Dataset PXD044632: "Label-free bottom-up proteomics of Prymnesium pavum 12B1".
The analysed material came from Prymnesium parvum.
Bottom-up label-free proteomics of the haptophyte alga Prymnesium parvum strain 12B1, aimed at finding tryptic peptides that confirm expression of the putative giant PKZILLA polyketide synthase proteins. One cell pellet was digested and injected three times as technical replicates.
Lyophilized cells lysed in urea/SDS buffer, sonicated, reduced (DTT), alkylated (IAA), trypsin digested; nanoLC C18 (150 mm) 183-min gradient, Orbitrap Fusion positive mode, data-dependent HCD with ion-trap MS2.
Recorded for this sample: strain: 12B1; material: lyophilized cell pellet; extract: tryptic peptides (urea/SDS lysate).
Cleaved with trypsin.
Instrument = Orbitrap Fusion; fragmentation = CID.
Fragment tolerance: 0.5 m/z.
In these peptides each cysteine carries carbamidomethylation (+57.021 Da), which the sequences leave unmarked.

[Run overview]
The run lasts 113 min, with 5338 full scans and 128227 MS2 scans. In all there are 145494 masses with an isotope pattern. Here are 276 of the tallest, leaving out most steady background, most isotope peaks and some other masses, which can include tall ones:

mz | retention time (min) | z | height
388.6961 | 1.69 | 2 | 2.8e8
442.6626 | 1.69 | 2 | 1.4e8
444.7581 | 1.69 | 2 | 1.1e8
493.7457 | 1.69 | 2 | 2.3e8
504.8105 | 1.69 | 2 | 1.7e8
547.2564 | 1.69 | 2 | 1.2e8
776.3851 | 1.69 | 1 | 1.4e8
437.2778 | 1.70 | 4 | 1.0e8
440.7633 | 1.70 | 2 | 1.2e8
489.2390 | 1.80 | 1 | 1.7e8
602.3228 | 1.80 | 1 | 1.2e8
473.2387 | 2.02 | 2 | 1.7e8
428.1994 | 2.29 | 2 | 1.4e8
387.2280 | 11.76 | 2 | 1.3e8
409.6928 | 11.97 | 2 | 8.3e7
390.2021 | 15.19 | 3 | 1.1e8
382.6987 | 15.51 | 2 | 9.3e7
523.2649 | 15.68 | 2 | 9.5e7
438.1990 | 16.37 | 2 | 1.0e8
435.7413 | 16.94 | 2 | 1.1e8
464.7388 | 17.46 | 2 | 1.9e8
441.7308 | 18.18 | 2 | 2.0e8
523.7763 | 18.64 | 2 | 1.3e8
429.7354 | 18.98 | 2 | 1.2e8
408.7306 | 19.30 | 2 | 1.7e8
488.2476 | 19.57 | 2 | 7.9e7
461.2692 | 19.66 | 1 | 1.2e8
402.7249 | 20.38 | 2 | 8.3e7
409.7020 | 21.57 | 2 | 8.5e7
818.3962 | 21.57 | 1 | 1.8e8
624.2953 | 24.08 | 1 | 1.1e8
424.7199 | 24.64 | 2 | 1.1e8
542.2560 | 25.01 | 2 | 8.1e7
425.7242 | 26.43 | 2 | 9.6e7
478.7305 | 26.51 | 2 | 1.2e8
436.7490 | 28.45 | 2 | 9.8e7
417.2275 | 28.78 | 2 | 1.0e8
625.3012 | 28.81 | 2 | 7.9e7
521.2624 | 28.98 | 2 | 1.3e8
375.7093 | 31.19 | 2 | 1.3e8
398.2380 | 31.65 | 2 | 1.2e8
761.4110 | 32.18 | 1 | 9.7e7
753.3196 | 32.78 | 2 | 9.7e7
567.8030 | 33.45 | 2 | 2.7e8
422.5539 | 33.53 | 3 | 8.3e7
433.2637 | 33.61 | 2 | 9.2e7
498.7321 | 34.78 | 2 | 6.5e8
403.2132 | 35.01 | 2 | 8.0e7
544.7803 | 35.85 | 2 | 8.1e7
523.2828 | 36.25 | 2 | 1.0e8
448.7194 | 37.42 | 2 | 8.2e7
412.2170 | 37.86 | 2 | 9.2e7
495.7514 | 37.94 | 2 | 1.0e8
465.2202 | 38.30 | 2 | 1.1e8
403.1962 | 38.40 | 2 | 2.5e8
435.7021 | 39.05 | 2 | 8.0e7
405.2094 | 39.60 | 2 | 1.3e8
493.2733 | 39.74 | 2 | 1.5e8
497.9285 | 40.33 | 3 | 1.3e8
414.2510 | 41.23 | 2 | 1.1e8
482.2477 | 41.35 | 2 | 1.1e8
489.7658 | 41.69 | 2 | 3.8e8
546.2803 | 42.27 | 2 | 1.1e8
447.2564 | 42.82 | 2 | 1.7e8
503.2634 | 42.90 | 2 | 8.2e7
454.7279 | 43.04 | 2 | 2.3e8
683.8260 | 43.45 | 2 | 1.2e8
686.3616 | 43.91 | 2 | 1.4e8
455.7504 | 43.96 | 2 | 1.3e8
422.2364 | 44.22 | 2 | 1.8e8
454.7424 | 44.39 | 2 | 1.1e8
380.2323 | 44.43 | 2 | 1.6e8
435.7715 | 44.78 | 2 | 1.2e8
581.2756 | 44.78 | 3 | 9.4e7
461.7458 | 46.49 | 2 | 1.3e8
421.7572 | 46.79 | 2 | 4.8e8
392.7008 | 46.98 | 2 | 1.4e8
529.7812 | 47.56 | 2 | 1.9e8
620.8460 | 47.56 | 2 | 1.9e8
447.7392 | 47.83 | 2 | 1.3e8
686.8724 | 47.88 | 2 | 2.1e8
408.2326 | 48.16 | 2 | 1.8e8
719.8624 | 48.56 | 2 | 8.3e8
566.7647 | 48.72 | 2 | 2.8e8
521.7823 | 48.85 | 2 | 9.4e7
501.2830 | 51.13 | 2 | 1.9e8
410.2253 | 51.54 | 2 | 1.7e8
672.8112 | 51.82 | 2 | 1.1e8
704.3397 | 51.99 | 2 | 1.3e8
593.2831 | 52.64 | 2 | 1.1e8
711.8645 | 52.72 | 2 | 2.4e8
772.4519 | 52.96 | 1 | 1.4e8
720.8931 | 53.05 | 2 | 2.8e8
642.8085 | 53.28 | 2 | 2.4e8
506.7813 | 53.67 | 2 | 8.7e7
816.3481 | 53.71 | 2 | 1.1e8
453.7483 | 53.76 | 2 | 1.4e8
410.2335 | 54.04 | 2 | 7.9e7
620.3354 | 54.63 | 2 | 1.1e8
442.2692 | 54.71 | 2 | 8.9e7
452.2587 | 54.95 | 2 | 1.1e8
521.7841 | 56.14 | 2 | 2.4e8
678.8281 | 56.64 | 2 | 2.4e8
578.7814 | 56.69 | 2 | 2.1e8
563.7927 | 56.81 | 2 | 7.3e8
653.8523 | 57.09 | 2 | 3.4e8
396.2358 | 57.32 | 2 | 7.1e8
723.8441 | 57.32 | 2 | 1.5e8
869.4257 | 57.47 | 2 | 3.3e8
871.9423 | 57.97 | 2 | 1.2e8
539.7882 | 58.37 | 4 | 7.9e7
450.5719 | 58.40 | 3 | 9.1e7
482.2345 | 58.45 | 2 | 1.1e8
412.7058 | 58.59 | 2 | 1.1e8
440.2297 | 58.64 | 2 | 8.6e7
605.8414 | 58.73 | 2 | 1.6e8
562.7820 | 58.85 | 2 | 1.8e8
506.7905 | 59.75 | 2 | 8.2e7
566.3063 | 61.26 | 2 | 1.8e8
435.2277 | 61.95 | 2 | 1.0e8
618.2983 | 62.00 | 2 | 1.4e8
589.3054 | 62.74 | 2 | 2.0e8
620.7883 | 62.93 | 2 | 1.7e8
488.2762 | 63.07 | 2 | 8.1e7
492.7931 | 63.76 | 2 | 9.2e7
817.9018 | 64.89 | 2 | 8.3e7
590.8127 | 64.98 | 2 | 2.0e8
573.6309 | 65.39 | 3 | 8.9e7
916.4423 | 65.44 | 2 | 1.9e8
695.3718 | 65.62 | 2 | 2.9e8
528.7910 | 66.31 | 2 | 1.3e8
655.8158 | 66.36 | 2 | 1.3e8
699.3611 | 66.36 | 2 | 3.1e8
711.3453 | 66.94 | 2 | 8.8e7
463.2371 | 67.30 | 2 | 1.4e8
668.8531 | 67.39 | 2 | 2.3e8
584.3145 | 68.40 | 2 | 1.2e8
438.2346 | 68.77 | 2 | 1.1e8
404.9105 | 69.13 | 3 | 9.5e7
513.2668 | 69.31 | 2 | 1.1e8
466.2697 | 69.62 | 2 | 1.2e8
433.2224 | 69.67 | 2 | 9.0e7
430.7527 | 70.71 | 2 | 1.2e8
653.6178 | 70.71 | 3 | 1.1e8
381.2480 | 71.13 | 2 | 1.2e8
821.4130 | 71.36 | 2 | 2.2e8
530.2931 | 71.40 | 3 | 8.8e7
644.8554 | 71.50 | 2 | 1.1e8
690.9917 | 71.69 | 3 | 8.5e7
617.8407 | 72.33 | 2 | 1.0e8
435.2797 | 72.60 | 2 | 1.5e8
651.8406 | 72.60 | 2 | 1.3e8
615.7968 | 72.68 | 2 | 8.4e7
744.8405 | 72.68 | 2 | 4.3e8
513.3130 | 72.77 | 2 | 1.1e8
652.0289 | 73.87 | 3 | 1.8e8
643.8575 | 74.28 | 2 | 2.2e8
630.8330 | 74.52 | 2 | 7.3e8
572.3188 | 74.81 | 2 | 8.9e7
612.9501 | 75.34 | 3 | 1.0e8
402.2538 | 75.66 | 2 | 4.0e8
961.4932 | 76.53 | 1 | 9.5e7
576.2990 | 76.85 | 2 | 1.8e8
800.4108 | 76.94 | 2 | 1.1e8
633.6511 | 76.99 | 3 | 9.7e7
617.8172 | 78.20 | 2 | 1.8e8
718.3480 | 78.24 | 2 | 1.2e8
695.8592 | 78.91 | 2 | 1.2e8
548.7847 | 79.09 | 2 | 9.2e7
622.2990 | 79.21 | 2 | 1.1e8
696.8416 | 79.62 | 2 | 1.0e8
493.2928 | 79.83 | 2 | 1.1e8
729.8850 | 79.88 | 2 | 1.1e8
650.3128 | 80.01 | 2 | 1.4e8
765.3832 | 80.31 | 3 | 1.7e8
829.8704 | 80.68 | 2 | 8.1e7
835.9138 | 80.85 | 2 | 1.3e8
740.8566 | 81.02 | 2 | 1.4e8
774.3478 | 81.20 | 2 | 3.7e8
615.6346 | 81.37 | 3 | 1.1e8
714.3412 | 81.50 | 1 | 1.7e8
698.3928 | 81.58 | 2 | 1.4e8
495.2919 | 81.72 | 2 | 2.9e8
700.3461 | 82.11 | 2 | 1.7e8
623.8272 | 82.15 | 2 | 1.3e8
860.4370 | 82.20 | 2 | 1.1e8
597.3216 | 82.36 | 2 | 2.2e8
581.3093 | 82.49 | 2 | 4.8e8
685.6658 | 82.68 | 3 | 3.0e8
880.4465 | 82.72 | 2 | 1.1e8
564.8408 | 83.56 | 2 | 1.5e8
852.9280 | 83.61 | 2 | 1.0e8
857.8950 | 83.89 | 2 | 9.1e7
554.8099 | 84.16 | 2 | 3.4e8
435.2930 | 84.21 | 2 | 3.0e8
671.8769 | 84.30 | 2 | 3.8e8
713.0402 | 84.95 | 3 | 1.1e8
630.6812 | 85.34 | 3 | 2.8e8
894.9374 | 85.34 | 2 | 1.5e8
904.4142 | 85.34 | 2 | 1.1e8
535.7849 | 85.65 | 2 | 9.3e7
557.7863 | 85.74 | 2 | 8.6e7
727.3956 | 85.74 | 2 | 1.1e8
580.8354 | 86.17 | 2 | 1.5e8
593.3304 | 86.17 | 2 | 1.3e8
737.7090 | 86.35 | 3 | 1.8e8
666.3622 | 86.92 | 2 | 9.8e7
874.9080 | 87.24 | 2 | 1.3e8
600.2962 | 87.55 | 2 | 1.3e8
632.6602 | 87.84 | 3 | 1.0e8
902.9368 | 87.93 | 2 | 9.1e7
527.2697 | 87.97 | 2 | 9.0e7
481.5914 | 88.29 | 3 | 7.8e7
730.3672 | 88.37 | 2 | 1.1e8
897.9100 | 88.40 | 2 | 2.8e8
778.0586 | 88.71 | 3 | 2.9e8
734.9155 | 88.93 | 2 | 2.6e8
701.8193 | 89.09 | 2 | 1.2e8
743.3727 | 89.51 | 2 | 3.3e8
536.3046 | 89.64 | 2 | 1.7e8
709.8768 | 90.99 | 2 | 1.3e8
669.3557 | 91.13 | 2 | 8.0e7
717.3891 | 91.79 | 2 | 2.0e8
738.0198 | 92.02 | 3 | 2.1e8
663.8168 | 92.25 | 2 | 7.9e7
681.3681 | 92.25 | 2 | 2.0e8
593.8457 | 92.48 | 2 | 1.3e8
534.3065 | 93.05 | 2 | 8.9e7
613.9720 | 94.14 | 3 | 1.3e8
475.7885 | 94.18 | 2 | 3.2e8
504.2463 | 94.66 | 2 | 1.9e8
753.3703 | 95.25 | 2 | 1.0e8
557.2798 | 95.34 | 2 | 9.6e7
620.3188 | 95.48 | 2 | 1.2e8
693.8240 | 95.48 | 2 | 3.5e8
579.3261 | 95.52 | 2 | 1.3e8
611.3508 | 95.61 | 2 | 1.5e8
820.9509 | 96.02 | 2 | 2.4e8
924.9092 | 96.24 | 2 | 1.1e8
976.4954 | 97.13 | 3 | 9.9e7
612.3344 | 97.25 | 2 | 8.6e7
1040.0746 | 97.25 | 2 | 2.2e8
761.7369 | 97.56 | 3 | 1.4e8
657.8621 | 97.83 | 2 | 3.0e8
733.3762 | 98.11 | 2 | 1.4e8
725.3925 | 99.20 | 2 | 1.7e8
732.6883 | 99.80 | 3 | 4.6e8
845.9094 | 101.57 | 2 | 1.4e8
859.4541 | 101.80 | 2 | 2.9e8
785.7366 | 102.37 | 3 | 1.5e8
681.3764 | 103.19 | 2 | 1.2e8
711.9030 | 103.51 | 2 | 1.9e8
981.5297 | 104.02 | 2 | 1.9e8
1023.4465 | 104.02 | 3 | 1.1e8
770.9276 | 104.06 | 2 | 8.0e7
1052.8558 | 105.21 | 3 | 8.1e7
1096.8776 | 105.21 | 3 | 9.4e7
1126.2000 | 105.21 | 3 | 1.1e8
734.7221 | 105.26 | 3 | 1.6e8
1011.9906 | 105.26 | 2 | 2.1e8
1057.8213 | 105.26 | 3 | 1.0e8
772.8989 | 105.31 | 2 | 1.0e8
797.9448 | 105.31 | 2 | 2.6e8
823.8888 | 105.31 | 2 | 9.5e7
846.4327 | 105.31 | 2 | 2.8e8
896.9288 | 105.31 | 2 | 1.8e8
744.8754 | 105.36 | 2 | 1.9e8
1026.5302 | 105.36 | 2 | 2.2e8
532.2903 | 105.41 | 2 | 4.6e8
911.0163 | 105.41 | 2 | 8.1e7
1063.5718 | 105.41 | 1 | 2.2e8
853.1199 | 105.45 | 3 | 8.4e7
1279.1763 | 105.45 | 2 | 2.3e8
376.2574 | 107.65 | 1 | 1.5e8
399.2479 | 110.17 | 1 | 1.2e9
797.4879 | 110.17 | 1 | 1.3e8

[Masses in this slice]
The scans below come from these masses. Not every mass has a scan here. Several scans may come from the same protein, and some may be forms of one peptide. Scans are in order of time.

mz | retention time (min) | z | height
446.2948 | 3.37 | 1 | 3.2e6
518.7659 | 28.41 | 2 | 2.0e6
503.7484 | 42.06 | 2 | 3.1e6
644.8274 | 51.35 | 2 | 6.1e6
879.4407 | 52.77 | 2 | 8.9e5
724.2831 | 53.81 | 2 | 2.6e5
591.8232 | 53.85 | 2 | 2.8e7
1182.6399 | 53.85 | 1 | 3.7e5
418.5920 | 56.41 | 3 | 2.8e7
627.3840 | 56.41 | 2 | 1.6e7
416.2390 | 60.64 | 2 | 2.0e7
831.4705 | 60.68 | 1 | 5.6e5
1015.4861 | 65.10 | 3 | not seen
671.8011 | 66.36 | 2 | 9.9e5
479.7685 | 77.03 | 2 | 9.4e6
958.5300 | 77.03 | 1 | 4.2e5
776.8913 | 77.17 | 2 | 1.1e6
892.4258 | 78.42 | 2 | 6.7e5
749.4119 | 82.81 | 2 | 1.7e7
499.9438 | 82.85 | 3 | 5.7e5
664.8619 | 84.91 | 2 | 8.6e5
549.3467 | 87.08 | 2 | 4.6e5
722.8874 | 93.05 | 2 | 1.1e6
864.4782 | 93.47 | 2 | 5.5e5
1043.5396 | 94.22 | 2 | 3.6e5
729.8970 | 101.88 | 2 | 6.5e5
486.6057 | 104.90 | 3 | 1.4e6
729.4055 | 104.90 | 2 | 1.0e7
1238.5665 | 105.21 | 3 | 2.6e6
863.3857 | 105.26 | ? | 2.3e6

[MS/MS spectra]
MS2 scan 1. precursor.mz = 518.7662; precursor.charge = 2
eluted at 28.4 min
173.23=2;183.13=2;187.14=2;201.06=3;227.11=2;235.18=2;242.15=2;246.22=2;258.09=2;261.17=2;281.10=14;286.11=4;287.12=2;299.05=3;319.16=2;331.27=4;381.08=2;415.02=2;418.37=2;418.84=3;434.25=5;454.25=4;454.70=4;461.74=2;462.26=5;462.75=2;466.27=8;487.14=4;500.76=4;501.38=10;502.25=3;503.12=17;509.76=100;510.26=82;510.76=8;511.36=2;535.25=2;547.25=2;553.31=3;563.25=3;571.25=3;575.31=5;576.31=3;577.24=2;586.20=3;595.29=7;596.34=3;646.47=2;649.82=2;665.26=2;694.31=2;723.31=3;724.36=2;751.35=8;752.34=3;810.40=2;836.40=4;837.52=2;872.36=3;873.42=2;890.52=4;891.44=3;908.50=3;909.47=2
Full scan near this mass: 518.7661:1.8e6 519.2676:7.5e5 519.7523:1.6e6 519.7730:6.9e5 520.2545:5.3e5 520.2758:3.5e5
Best candidate: EALKEFGDK (0.99)
Source protein: Geranylgeranyl diphosphate synthase (AB1Y20_020703, A0AB34JU98)
Peak assignments: 201.06 is b2 | 418.84 is y7^2 | 466.27 is y4 | 509.76 is precursor-H2O^2 | 553.31 is b5-H2O | 571.25 is b5 | 595.29 is y5 | 596.34 is y5+i | 723.31 is y6 | 724.36 is y6+i | 836.40 is y7 | 837.52 is y7+i | 872.36 is b8-H2O

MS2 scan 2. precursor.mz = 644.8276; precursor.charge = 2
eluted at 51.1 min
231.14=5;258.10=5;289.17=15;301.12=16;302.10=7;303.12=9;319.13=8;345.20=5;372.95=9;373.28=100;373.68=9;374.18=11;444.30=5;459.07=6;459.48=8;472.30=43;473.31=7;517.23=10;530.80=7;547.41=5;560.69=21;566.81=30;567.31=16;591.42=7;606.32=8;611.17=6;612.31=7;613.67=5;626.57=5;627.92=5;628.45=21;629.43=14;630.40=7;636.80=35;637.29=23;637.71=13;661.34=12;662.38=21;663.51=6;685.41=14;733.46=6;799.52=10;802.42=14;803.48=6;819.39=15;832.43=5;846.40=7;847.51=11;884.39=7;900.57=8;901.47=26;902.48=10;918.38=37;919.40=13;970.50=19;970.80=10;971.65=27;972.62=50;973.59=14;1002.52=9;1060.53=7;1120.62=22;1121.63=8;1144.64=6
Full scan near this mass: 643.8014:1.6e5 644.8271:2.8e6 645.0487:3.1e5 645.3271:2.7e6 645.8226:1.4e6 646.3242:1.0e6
Best candidate: no reliable match

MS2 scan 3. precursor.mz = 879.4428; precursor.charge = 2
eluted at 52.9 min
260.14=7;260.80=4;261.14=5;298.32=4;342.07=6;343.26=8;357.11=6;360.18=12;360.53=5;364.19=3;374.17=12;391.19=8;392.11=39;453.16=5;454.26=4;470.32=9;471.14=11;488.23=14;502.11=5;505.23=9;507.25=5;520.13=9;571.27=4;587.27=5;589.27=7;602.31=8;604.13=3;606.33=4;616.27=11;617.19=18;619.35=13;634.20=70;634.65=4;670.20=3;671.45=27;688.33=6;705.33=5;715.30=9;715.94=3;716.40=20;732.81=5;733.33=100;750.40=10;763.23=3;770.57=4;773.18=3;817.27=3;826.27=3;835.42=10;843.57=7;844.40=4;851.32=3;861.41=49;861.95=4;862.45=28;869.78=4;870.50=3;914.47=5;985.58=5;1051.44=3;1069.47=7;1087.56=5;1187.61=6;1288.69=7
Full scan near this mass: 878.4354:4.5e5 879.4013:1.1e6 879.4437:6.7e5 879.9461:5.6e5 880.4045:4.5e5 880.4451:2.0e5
Best candidate: TPEAATSDAGSVPVQVTK (0.90)
Source protein: RRP15-like protein (AB1Y20_013964, A0AB34IGM2)
Peak assignments: 470.32 is b5 | 571.27 is b6 | 671.45 is y6 | 715.94 is y15^2 | 770.57 is y7 | 773.18 is b8 | 826.27 is b9-H2O | 870.50 is precursor-H2O^2 | 914.47 is y9 | 985.58 is y10 | 1069.47 is b12-H2O | 1087.56 is b12 | 1187.61 is y12 | 1288.69 is y13

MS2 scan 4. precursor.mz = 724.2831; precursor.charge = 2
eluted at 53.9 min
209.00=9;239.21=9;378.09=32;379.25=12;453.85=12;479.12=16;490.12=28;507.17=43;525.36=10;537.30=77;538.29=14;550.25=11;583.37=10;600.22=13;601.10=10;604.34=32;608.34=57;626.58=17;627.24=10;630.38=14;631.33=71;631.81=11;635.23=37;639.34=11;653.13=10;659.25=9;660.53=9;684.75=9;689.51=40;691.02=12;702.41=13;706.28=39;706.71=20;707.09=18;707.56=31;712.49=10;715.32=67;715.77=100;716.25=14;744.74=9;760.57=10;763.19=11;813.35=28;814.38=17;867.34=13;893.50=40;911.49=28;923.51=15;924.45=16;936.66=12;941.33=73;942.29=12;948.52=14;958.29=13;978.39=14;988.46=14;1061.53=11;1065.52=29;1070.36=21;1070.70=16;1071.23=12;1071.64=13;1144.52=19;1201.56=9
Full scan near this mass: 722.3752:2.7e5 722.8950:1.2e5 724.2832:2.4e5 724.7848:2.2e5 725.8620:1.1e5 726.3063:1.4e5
Best candidate: (-17.03)-QEHEQCYWER (0.99)
Source protein: Uncharacterized protein (AB1Y20_015965, A0AB34K217)
Peak assignments: 378.09 is b3 | 379.25 is b3+i | 479.12 is a4 | 490.12 is b4-NH3 or y3 | 507.17 is b4 | 604.34 is y8^2 | 635.23 is b5 | 653.13 is y4 | 715.32 is precursor-H2O^2 | 813.35 is y5 | 814.38 is y5+i | 941.33 is y6 | 942.29 is y6+i | 958.29 is b7 | 1070.36 is y7 | 1144.52 is b8

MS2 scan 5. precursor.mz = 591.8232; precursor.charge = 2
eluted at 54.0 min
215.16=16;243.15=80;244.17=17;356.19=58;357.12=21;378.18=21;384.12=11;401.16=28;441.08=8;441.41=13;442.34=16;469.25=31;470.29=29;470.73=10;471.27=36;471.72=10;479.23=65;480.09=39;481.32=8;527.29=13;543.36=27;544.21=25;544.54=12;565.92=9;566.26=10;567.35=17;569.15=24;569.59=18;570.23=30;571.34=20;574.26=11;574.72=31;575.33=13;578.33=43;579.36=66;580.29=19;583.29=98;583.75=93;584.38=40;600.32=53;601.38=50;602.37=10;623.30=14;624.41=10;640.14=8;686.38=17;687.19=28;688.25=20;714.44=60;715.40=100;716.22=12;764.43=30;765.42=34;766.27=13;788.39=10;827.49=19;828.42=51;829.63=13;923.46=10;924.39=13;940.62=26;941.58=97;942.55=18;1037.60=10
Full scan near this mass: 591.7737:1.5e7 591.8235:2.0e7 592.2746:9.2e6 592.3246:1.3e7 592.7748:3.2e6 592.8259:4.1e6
Best candidate: IELLNGPNNAK (0.99)
Source protein: Beta-mannosidase (AB1Y20_002915, A0AB34JBR4)
Peak assignments: 215.16 is a2 | 243.15 is b2 | 356.19 is b3 | 441.41 is a4 | 469.25 is b4 | 543.36 is y5 | 566.26 is b5-NH3 | 600.32 is y6 | 623.30 is b6-NH3 | 714.44 is y7 | 827.49 is y8 | 923.46 is y9-NH3 | 940.62 is y9

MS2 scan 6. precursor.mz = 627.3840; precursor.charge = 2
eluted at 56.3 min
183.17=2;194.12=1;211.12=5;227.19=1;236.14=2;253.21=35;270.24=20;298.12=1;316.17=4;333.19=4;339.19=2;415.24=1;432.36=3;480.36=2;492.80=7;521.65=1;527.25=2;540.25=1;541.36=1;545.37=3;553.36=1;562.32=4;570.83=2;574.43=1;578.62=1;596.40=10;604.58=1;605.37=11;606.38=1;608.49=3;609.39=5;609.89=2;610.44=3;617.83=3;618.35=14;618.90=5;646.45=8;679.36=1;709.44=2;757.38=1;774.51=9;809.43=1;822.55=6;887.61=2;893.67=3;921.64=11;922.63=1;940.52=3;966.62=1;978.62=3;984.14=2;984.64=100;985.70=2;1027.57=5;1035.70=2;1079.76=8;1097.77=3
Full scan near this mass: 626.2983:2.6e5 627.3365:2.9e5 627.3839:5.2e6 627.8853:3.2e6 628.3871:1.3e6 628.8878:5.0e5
Best candidate: LRPIQTLVGTR (0.99)
Source protein: Beta-mannosidase (AB1Y20_002915, A0AB34JBR4)
Peak assignments: 253.21 is b2-NH3 | 270.24 is b2 | 316.17 is y3-NH3 | 333.19 is y3 | 339.19 is a3 | 432.36 is y4 | 492.80 is y9^2 | 545.37 is y5 | 570.83 is y10^2 | 608.49 is b5 | 618.35 is precursor-H2O^2 | 646.45 is y6 | 709.44 is b6 | 774.51 is y7 | 822.55 is b7 | 893.67 is a8 | 921.64 is b8 | 922.63 is b8+i | 978.62 is b9 | 984.64 is y9 | 985.70 is y9+i | 1079.76 is b10

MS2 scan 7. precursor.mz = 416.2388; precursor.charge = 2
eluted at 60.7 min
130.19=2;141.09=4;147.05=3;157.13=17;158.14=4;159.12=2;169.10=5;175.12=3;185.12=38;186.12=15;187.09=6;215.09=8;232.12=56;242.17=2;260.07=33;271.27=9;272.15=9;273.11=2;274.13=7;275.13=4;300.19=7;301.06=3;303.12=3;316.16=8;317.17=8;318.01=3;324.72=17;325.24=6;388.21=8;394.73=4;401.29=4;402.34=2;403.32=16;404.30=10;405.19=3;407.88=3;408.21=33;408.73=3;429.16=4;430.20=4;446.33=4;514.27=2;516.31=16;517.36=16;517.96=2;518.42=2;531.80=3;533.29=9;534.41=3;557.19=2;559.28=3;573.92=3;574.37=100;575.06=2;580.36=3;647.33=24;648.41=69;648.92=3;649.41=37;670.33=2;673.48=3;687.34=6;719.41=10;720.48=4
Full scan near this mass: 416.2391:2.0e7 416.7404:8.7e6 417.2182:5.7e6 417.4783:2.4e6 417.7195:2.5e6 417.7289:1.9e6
Best candidate: LAMIEVR (0.85); alternatively another sequence or form (0.15)
Source protein: Beta-mannosidase (AB1Y20_002915, A0AB34JBR4)
Peak assignments: 157.13 is a2 or y1-H2O | 175.12 is y1 | 185.12 is b2 | 274.13 is y2 | 316.16 is b3 | 401.29 is a4 | 403.32 is y3 | 408.21 is precursor-NH3^2 | 429.16 is b4 | 516.31 is y4 | 647.33 is y5

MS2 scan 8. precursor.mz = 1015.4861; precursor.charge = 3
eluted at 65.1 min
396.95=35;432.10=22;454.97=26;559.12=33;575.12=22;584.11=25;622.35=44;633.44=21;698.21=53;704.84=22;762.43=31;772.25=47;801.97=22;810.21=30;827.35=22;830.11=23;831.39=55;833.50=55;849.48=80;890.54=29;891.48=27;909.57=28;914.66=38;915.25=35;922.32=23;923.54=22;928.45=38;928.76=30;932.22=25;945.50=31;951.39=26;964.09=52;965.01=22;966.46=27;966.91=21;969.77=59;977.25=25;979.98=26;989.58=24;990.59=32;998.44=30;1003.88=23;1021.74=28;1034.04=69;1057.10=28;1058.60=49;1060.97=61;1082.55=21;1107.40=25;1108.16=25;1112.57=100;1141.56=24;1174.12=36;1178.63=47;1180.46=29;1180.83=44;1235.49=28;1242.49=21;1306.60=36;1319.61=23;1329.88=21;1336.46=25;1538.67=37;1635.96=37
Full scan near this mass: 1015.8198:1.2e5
Best candidate: unassigned

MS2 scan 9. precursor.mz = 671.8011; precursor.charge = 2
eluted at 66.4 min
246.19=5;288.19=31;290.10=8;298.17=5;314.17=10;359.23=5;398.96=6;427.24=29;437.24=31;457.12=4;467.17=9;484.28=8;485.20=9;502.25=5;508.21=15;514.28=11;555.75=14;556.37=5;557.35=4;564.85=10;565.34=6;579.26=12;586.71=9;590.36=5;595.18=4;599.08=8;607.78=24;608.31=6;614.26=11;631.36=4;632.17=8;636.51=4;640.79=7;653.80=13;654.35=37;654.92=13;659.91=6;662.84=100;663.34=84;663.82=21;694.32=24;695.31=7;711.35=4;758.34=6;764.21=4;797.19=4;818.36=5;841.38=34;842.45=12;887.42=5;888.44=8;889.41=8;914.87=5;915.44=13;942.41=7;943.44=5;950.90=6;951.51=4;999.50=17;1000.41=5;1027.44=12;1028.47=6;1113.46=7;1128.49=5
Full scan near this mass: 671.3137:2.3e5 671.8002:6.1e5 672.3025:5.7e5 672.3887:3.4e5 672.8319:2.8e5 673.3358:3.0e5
Best candidate: GATNGTFDAAFDR (0.99)
Source protein: Thiopurine S-methyltransferase (AB1Y20_019761, A0AB34JVJ3)
Peak assignments: 290.10 is y2 | 437.24 is y3 | 484.28 is b6-H2O | 485.20 is b6-NH3 | 502.25 is b6 | 508.21 is y4 | 579.26 is y5 | 607.78 is y11^2 | 631.36 is b7-H2O | 632.17 is b7-NH3 | 662.84 is precursor-H2O^2 | 694.32 is y6 | 695.31 is y6+i | 764.21 is b8 | 818.36 is b9-NH3 | 841.38 is y7 | 842.45 is y7+i | 888.44 is b10-H2O | 942.41 is y8 | 999.50 is y9 | 1000.41 is y9+i | 1113.46 is y10

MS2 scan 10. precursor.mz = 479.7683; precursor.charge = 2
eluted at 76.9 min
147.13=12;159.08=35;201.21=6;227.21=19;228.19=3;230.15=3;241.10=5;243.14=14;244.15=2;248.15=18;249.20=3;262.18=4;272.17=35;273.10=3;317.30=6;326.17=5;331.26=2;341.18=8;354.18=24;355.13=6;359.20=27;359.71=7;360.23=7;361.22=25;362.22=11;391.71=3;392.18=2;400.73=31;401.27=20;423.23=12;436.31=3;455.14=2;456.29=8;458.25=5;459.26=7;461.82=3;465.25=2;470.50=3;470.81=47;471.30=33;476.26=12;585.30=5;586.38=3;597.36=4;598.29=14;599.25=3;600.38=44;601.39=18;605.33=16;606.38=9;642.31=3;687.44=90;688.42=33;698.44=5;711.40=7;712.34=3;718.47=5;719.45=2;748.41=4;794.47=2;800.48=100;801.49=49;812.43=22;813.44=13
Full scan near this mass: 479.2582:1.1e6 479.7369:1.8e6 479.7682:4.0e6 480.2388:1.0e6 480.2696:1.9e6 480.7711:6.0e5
Best candidate: SALSPWGIK (0.99)
Source protein: Beta-mannosidase (AB1Y20_002915, A0AB34JBR4)
Peak assignments: 147.13 is y1 | 243.14 is y2-NH3 | 272.17 is b3 | 317.30 is y3 | 341.18 is b4-H2O | 359.20 is b4 | 400.73 is y7^2 | 436.31 is y8^2 | 456.29 is b5 | 470.81 is precursor-H2O^2 | 600.38 is y5 | 601.39 is y5+i | 642.31 is b6 | 687.44 is y6 | 688.42 is y6+i | 794.47 is b8-H2O | 800.48 is y7 | 801.49 is y7+i | 812.43 is b8 | 813.44 is b8+i

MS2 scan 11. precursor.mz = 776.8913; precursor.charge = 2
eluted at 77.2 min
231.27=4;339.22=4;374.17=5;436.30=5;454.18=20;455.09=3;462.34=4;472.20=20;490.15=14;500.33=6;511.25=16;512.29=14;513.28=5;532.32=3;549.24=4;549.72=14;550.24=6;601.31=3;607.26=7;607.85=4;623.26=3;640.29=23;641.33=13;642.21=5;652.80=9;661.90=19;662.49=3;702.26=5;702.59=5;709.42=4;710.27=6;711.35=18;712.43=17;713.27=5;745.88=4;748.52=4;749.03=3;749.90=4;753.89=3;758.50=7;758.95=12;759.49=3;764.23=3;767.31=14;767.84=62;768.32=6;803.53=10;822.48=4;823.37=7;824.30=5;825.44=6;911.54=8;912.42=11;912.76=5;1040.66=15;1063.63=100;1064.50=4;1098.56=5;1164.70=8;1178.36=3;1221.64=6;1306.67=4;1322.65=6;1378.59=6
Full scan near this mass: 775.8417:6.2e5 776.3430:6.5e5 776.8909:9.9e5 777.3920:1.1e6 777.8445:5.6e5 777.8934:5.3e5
Best candidate: TETGTPYTTAELLR (0.99)
Source protein: Thiopurine S-methyltransferase (AB1Y20_019761, A0AB34JVJ3)
Peak assignments: 231.27 is b2 | 462.34 is a5 | 472.20 is b5-H2O | 490.15 is b5 | 532.32 is y9^2 | 601.31 is y5 | 652.80 is y12-H2O^2 | 661.90 is y12^2 | 702.59 is y6 | 767.84 is precursor-H2O^2 | 803.53 is y7 | 1063.63 is y9 | 1064.50 is y9+i | 1164.70 is y10 | 1221.64 is y11 | 1322.65 is y12 | 1378.59 is b13

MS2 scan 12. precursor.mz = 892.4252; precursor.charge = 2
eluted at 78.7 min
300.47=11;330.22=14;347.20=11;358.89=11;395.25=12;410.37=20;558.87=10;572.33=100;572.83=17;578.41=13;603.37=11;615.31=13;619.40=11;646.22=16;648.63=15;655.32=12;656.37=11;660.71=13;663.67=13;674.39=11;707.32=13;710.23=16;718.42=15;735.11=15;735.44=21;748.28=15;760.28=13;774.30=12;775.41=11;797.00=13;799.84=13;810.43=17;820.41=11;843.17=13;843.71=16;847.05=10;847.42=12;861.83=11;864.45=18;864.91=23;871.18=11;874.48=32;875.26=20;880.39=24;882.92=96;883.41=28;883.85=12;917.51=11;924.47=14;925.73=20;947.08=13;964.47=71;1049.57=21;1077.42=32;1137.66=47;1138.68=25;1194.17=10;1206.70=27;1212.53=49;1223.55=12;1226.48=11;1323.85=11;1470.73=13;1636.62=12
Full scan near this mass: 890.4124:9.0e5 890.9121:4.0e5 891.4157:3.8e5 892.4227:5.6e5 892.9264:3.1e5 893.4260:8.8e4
Best candidate: FTSELEINDYPQTAR (0.99)
Source protein: RNA helicase (AB1Y20_016381, A0AB34ICJ0)
Peak assignments: 330.22 is y3-NH3 | 347.20 is y3 | 572.33 is y5 | 578.41 is b5 | 707.32 is b6 | 718.42 is y6-NH3 | 735.44 is y6 | 820.41 is b7 | 883.41 is precursor-H2O^2 | 917.51 is b8-NH3 | 964.47 is y8 | 1049.57 is b9 | 1077.42 is y9 | 1206.70 is y10 | 1212.53 is b10 | 1636.62 is y14

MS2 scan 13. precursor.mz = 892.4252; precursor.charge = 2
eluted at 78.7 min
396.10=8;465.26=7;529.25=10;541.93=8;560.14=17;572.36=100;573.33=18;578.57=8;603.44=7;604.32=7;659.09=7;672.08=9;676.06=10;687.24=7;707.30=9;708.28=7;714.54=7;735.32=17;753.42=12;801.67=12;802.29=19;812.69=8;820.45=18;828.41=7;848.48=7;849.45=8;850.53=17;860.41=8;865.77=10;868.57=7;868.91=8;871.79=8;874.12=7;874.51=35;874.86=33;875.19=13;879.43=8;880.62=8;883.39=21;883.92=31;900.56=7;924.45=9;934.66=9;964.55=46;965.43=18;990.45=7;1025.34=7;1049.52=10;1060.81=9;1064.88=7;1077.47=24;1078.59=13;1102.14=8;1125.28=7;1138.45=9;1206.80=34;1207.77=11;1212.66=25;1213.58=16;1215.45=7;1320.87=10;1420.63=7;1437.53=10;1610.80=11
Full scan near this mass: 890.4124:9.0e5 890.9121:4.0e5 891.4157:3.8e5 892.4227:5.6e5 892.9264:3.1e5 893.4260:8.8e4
The same precursor as scan 12 and at about the same time. Shared peaks include scan 12's b7, b9, b10, y5, y6, y8, y9 and y10.
Best candidate: FTSELEINDYPQTAR (0.99)
Source protein: RNA helicase (AB1Y20_016381, A0AB34ICJ0)
Peak assignments: 465.26 is b4 | 560.14 is b5-H2O | 572.36 is y5 | 573.33 is y5+i | 578.57 is b5 | 707.30 is b6 | 735.32 is y6 | 802.29 is b7-H2O | 820.45 is b7 | 850.53 is y7 | 883.92 is precursor-H2O^2 | 934.66 is b8 | 964.55 is y8 | 965.43 is y8+i | 1049.52 is b9 | 1077.47 is y9 | 1078.59 is y9+i | 1206.80 is y10 | 1207.77 is y10+i | 1212.66 is b10 | 1213.58 is b10+i | 1420.63 is b12-NH3 | 1437.53 is b12

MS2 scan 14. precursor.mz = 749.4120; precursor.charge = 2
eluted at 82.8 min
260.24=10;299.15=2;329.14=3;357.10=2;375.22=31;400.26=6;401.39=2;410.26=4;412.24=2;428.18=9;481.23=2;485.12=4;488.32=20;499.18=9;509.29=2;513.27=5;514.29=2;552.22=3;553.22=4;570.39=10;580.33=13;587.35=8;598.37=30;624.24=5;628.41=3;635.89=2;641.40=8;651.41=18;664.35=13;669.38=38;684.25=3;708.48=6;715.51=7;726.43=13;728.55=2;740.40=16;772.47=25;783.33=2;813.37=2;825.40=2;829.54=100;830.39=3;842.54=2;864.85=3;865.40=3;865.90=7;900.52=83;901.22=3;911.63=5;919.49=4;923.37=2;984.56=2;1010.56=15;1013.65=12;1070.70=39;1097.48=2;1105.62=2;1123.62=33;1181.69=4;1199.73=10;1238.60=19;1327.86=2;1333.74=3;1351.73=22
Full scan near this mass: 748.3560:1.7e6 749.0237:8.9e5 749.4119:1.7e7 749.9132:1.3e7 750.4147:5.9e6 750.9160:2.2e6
Best candidate: AVGAEGLAGGQVLDIK (0.99)
Source protein: Geranylgeranyl diphosphate synthase (AB1Y20_020703, A0AB34JU98)
Peak assignments: 260.24 is y2 | 299.15 is b4 | 375.22 is y3 | 400.26 is a5 | 410.26 is b5-H2O | 428.18 is b5 | 485.12 is b6 | 488.32 is y4 | 570.39 is a7 or y5-NH3 | 580.33 is b7-H2O | 587.35 is y5 | 598.37 is b7 | 635.89 is y13^2 | 641.40 is a8 | 651.41 is b8-H2O | 664.35 is y14^2 | 669.38 is b8 | 708.48 is b9-H2O | 715.51 is y6 | 726.43 is b9 | 740.40 is precursor-H2O^2 | 772.47 is y7 | 783.33 is b10 | 829.54 is y8 | 830.39 is y8+i | 900.52 is y9 | 1010.56 is b12 | 1013.65 is y10 | 1070.70 is y11 | 1105.62 is b13-H2O | 1123.62 is b13 | 1181.69 is y12-H2O | 1199.73 is y12 | 1238.60 is b14 | 1327.86 is y14 | 1333.74 is b15-H2O | 1351.73 is b15

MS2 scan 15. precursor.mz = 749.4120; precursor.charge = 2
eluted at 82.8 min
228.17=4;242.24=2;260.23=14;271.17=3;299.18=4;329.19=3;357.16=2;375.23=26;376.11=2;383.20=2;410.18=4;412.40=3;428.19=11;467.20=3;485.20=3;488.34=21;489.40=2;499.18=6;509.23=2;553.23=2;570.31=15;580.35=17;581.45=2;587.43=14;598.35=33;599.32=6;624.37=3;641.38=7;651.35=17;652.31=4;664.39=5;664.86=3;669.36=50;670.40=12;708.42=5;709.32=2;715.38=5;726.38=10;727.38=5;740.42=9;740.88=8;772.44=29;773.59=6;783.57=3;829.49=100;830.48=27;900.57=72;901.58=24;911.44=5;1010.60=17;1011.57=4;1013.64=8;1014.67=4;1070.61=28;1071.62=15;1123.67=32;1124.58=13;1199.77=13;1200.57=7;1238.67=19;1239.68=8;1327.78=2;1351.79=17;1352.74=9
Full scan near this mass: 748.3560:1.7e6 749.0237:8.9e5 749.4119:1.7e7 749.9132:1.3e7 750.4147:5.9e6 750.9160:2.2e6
The same precursor as scan 14 and at about the same time. Recurring here: that scan's y7, y8, y9, y10, y11, y12, y14 and y14^2.
Best candidate: AVGAEGLAGGQVLDIK (0.99)
Source protein: Geranylgeranyl diphosphate synthase (AB1Y20_020703, A0AB34JU98)
Peak assignments: 228.17 is b3 | 242.24 is y2-H2O | 260.23 is y2 | 271.17 is a4 | 299.18 is b4 | 357.16 is y3-H2O | 375.23 is y3 | 376.11 is y3+i | 410.18 is b5-H2O | 428.19 is b5 | 467.20 is b6-H2O | 485.20 is b6 | 488.34 is y4 | 489.40 is y4+i | 570.31 is a7 | 580.35 is b7-H2O | 581.45 is b7-H2O+i | 587.43 is y5 | 598.35 is b7 | 599.32 is b7+i | 641.38 is a8 | 651.35 is b8-H2O | 652.31 is b8-H2O+i | 664.39 is y14^2 | 669.36 is b8 | 670.40 is b8+i | 708.42 is b9-H2O | 709.32 is b9-H2O+i | 715.38 is y6 | 726.38 is b9 | 727.38 is b9+i | 740.42 is precursor-H2O^2 | 772.44 is y7 | 773.59 is y7+i | 783.57 is b10 | 829.49 is y8 | 830.48 is y8+i | 900.57 is y9 | 901.58 is y9+i | 911.44 is b11 | 1010.60 is b12 | 1011.57 is b12+i | 1013.64 is y10 | 1014.67 is y10+i | 1070.61 is y11 | 1071.62 is y11+i | 1123.67 is b13 | 1124.58 is b13+i | 1199.77 is y12 | 1200.57 is y12+i | 1238.67 is b14 | 1239.68 is b14+i | 1327.78 is y14 | 1351.79 is b15 | 1352.74 is b15+i

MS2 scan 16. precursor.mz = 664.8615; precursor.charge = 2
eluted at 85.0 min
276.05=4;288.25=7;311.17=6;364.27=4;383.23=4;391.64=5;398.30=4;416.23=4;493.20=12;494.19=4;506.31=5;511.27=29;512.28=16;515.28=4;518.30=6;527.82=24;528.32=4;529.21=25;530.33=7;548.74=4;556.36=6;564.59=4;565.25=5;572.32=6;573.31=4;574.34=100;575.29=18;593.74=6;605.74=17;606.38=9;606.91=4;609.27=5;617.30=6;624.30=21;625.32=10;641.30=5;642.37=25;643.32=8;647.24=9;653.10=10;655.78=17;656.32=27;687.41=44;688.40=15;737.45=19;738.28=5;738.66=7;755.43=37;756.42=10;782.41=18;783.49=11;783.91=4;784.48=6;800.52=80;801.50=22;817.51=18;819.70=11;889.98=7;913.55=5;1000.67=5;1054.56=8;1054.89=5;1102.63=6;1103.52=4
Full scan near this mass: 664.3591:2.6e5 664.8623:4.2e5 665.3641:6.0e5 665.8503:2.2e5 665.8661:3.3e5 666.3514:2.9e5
Best candidate: EAQSILLPLCGK (0.99)
Source protein: Thiopurine S-methyltransferase (AB1Y20_019761, A0AB34JVJ3)
Peak assignments: 311.17 is b3-H2O | 364.27 is y3 | 398.30 is b4-H2O | 416.23 is b4 | 511.27 is b5-H2O | 529.21 is b5 | 530.33 is b5+i | 574.34 is y5 | 575.29 is y5+i | 624.30 is b6-H2O | 642.37 is b6 | 643.32 is b6+i | 655.78 is precursor-H2O^2 | 687.41 is y6 | 688.40 is y6+i | 737.45 is b7-H2O | 738.28 is b7-H2O+i | 755.43 is b7 | 756.42 is b7+i | 800.52 is y7 | 801.50 is y7+i | 913.55 is y8 | 1000.67 is y9

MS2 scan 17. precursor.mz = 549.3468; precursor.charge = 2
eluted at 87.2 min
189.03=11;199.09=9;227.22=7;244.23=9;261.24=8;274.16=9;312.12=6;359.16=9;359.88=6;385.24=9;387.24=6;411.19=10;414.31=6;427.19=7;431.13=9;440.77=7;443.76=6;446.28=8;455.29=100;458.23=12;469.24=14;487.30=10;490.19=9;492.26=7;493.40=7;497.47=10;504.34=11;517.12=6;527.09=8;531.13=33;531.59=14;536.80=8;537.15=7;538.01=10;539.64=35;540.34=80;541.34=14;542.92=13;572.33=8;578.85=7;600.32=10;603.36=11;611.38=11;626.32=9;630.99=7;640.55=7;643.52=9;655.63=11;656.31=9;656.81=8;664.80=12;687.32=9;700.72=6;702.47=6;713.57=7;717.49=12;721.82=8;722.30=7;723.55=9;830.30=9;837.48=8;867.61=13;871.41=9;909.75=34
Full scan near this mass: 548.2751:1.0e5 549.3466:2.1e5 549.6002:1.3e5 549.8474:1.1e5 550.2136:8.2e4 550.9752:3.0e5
Best candidate: STPVILLLNK (0.99)
Source protein: RING-type domain-containing protein (AB1Y20_014116, A0AB34IHI1)
Peak assignments: 189.03 is b2 | 261.24 is y2 | 385.24 is b4 | 455.29 is y8^2 | 469.24 is y4-H2O | 487.30 is y4 | 540.34 is precursor-H2O^2 | 600.32 is y5 | 611.38 is b6 | 713.57 is y6 | 837.48 is b8 | 909.75 is y8

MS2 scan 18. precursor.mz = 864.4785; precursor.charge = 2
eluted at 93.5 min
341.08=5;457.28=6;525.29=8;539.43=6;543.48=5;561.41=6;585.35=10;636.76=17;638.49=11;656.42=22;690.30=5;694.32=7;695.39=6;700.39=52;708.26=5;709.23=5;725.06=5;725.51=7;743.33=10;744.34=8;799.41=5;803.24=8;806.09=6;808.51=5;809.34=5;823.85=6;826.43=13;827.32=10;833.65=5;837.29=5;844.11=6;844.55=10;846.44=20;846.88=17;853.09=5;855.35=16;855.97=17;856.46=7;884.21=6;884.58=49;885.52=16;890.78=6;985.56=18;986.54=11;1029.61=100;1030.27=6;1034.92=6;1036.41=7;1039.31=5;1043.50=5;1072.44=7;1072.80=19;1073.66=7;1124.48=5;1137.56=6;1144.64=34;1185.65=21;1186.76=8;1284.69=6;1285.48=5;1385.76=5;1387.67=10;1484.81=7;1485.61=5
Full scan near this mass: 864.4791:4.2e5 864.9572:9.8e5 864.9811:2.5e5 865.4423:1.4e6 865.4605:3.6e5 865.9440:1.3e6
Best candidate: VGSVTVISTPPLEMAVK (0.99)
Source protein: Ketoreductase domain-containing protein (AB1Y20_021256, A0AB34JL11)
Peak assignments: 525.29 is b6-H2O | 543.48 is b6 | 638.49 is b7-H2O | 656.42 is b7 | 690.30 is y6 | 725.51 is b8-H2O | 743.33 is b8 | 826.43 is b9-H2O | 844.55 is b9 | 855.35 is precursor-H2O^2 | 884.58 is y8 | 885.52 is y8+i | 985.56 is y9 | 986.54 is y9+i | 1072.80 is y10 | 1073.66 is y10+i | 1185.65 is y11 | 1186.76 is y11+i | 1284.69 is y12 | 1385.76 is y13 | 1484.81 is y14

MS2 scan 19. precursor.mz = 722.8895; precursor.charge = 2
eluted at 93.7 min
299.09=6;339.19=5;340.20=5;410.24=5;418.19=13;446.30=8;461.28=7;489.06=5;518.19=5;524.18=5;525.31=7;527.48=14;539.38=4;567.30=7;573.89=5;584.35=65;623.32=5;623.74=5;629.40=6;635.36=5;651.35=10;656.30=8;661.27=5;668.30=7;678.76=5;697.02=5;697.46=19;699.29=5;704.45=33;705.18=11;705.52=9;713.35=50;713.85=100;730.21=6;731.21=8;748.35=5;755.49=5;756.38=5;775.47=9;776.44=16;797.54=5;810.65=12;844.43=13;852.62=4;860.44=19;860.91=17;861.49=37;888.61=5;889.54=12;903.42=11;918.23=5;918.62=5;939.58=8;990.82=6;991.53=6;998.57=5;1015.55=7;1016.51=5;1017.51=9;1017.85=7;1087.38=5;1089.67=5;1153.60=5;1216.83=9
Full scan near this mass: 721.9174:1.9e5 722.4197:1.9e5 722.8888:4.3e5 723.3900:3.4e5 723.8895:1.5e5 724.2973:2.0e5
Best candidate: QYDVELLGPVVGR (0.99)
Source protein: Thiopurine S-methyltransferase (AB1Y20_019761, A0AB34JVJ3)
Peak assignments: 527.48 is y5 | 567.30 is y6-NH3 | 584.35 is y6 | 635.36 is b5 | 697.46 is y7 | 713.85 is precursor-H2O^2 | 748.35 is b6 | 810.65 is y8 | 844.43 is b7-NH3 | 861.49 is b7 | 918.62 is b8 | 939.58 is y9 | 998.57 is b9-NH3 | 1015.55 is b9 | 1016.51 is b9+i | 1153.60 is y11

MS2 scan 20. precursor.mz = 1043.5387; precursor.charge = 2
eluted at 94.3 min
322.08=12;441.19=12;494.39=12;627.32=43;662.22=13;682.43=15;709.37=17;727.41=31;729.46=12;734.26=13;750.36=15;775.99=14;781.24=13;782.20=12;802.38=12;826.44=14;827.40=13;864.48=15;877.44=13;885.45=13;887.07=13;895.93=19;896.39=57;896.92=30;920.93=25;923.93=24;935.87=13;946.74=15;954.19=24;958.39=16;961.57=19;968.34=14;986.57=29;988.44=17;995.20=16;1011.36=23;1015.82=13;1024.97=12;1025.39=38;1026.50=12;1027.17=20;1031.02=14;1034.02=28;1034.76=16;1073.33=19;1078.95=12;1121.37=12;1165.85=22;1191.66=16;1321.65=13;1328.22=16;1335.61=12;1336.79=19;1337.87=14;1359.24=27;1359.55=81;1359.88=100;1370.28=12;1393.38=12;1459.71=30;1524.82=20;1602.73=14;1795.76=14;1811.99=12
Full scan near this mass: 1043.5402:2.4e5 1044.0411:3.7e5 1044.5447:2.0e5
Best candidate: AVLASDGLPIYETEPLGGQR (0.60); alternatively another sequence or form (0.40)
Source protein: Bacterial surface antigen (D15) domain-containing protein (AB1Y20_016321, A0AB34IDU6), if the peptide is right
Peak assignments: 627.32 is y6 | 709.37 is b8-H2O | 727.41 is b8 | 958.39 is y18^2 | 986.57 is y9 | 1034.76 is precursor-H2O^2 | 1359.88 is y12 | 1459.71 is b14

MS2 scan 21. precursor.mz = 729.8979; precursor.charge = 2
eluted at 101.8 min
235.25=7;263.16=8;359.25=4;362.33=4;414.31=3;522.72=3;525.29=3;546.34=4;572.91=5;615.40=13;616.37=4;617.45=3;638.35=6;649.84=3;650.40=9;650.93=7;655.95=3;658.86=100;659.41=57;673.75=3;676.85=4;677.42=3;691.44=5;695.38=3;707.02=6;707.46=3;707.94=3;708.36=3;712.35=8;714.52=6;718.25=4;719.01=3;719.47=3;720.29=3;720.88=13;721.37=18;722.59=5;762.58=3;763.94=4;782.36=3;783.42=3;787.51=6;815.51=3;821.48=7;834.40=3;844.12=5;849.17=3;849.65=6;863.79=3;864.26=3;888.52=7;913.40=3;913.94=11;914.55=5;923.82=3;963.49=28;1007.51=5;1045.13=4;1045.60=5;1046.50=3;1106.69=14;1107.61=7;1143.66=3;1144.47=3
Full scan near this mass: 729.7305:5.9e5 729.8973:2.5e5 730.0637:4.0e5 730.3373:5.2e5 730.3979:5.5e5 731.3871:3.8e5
Best candidate: no peptide assigned

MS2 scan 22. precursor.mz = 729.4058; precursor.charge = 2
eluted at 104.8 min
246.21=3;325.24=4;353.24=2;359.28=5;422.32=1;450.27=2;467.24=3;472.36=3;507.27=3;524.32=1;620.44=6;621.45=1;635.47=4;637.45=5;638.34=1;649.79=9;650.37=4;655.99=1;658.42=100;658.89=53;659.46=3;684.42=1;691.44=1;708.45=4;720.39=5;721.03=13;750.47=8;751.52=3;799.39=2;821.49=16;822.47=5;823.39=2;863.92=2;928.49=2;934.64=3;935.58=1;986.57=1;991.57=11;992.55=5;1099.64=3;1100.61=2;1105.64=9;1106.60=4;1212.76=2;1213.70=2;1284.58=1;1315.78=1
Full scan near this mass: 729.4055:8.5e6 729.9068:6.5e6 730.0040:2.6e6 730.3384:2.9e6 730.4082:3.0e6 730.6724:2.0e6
Best candidate: AAPLNGLADYIIAR (0.99)
Source protein: Geranylgeranyl diphosphate synthase (AB1Y20_020703, A0AB34JU98)
Peak assignments: 246.21 is y2 | 325.24 is a4 | 353.24 is b4 | 359.28 is y3 | 450.27 is b5-NH3 | 467.24 is b5 | 472.36 is y4 | 507.27 is b6-NH3 | 524.32 is b6 | 620.44 is b7-NH3 | 621.45 is b7-NH3+i | 635.47 is y5 | 637.45 is b7 | 638.34 is b7+i | 649.79 is y12-H2O^2 or y12-NH3^2 | 658.42 is y12^2 | 691.44 is b8-NH3 | 708.45 is b8 | 720.39 is precursor-H2O^2 | 750.47 is y6 | 751.52 is y6+i | 821.49 is y7 | 822.47 is y7+i | 934.64 is y8 | 935.58 is y8+i | 986.57 is b10 | 991.57 is y9 | 992.55 is y9+i | 1099.64 is b11 | 1100.61 is b11+i | 1105.64 is y10 | 1106.60 is y10+i | 1212.76 is b12 | 1213.70 is b12+i

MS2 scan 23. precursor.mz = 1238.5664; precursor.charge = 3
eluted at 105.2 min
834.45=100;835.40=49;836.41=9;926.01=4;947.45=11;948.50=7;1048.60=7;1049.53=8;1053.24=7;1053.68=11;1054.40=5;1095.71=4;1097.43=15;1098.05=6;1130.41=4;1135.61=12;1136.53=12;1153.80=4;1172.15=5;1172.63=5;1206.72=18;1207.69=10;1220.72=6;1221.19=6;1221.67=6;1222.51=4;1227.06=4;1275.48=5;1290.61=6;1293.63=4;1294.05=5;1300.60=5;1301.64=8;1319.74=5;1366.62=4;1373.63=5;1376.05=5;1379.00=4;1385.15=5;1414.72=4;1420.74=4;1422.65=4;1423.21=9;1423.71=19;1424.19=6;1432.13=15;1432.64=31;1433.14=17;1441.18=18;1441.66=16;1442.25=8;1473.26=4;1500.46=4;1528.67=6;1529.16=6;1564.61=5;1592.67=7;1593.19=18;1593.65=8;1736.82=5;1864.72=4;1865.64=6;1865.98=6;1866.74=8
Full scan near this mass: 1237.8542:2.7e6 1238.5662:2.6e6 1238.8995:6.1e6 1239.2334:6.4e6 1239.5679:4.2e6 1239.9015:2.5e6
Best candidate: NTAAHEFPFDAVSNYAEGPM(+15.99)QTLASTIPSSTEGTR (0.90)
Source protein: Beta-mannosidase (AB1Y20_002915, A0AB34JBR4)
Peak assignments: 834.45 is y8 | 835.40 is y8+i | 947.45 is y9 | 948.50 is y9+i | 1048.60 is y10 | 1135.61 is y11 | 1206.72 is y12 | 1300.60 is b12 | 1301.64 is y13-H2O | 1319.74 is y13 | 1420.74 is y14 | 1423.71 is y27^2 | 1432.13 is b27-H2O^2 or b27-NH3^2

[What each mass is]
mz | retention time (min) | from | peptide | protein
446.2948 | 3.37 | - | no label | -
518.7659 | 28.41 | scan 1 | EALKEFGDK | Geranylgeranyl diphosphate synthase (A0AB34JU98)
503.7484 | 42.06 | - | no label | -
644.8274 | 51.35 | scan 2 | no label | -
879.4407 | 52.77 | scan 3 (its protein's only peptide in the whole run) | TPEAATSDAGSVPVQVTK | RRP15-like protein (A0AB34IGM2) (rests on one peptide)
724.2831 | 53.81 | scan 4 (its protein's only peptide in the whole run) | (-17.03)-QEHEQCYWER | Uncharacterized protein (A0AB34K217) (rests on one peptide)
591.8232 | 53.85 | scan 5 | IELLNGPNNAK | Beta-mannosidase (A0AB34JBR4)
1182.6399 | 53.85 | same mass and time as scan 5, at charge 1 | IELLNGPNNAK | Beta-mannosidase (A0AB34JBR4)
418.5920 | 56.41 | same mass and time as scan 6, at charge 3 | LRPIQTLVGTR | Beta-mannosidase (A0AB34JBR4)
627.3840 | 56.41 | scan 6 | LRPIQTLVGTR | Beta-mannosidase (A0AB34JBR4)
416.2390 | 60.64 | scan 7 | LAMIEVR | Beta-mannosidase (A0AB34JBR4)
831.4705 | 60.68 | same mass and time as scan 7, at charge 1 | LAMIEVR | Beta-mannosidase (A0AB34JBR4)
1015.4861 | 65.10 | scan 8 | no label | -
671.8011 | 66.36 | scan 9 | GATNGTFDAAFDR | Thiopurine S-methyltransferase (A0AB34JVJ3)
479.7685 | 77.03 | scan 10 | SALSPWGIK | Beta-mannosidase (A0AB34JBR4)
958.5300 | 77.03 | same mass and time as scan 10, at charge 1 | SALSPWGIK | Beta-mannosidase (A0AB34JBR4)
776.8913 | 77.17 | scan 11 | TETGTPYTTAELLR | Thiopurine S-methyltransferase (A0AB34JVJ3)
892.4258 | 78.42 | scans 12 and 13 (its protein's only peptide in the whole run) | FTSELEINDYPQTAR | RNA helicase (A0AB34ICJ0) (rests on one peptide)
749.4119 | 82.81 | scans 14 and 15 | AVGAEGLAGGQVLDIK | Geranylgeranyl diphosphate synthase (A0AB34JU98)
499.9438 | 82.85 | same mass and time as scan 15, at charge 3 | AVGAEGLAGGQVLDIK | Geranylgeranyl diphosphate synthase (A0AB34JU98)
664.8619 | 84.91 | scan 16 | EAQSILLPLCGK | Thiopurine S-methyltransferase (A0AB34JVJ3)
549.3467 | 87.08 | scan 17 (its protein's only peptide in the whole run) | STPVILLLNK | RING-type domain-containing protein (A0AB34IHI1) (rests on one peptide)
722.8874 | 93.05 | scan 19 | QYDVELLGPVVGR | Thiopurine S-methyltransferase (A0AB34JVJ3)
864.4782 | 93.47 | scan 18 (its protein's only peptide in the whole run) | VGSVTVISTPPLEMAVK | Ketoreductase domain-containing protein (A0AB34JL11) (rests on one peptide)
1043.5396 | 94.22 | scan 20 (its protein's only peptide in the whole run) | AVLASDGLPIYETEPLGGQR (uncertain) | Bacterial surface antigen (D15) domain-containing protein (A0AB34IDU6), if the peptide is right (rests on one peptide)
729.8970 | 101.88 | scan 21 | no label | -
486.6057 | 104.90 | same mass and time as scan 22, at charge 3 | AAPLNGLADYIIAR | Geranylgeranyl diphosphate synthase (A0AB34JU98)
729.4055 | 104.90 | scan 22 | AAPLNGLADYIIAR | Geranylgeranyl diphosphate synthase (A0AB34JU98)
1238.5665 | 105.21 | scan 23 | NTAAHEFPFDAVSNYAEGPM(+15.99)QTLASTIPSSTEGTR | Beta-mannosidase (A0AB34JBR4)
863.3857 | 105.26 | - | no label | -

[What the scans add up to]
- Scans 1, 14, 15 and 22: 3 peptides of Geranylgeranyl diphosphate synthase (AB1Y20_020703, A0AB34JU98). These scans cover residues 185-200 and 309-331 of its 333 residues.
- Scans 5, 6, 7, 10 and 23: 5 peptides of Beta-mannosidase (AB1Y20_002915, A0AB34JBR4). These scans cover residues 56-64, 131-141, 144-185 and 218-228 of its 275 residues.
- Scans 9, 11, 16 and 19: 4 peptides of Thiopurine S-methyltransferase (AB1Y20_019761, A0AB34JVJ3). These scans cover residues 80-104, 177-190 and 217-229 of its 322 residues.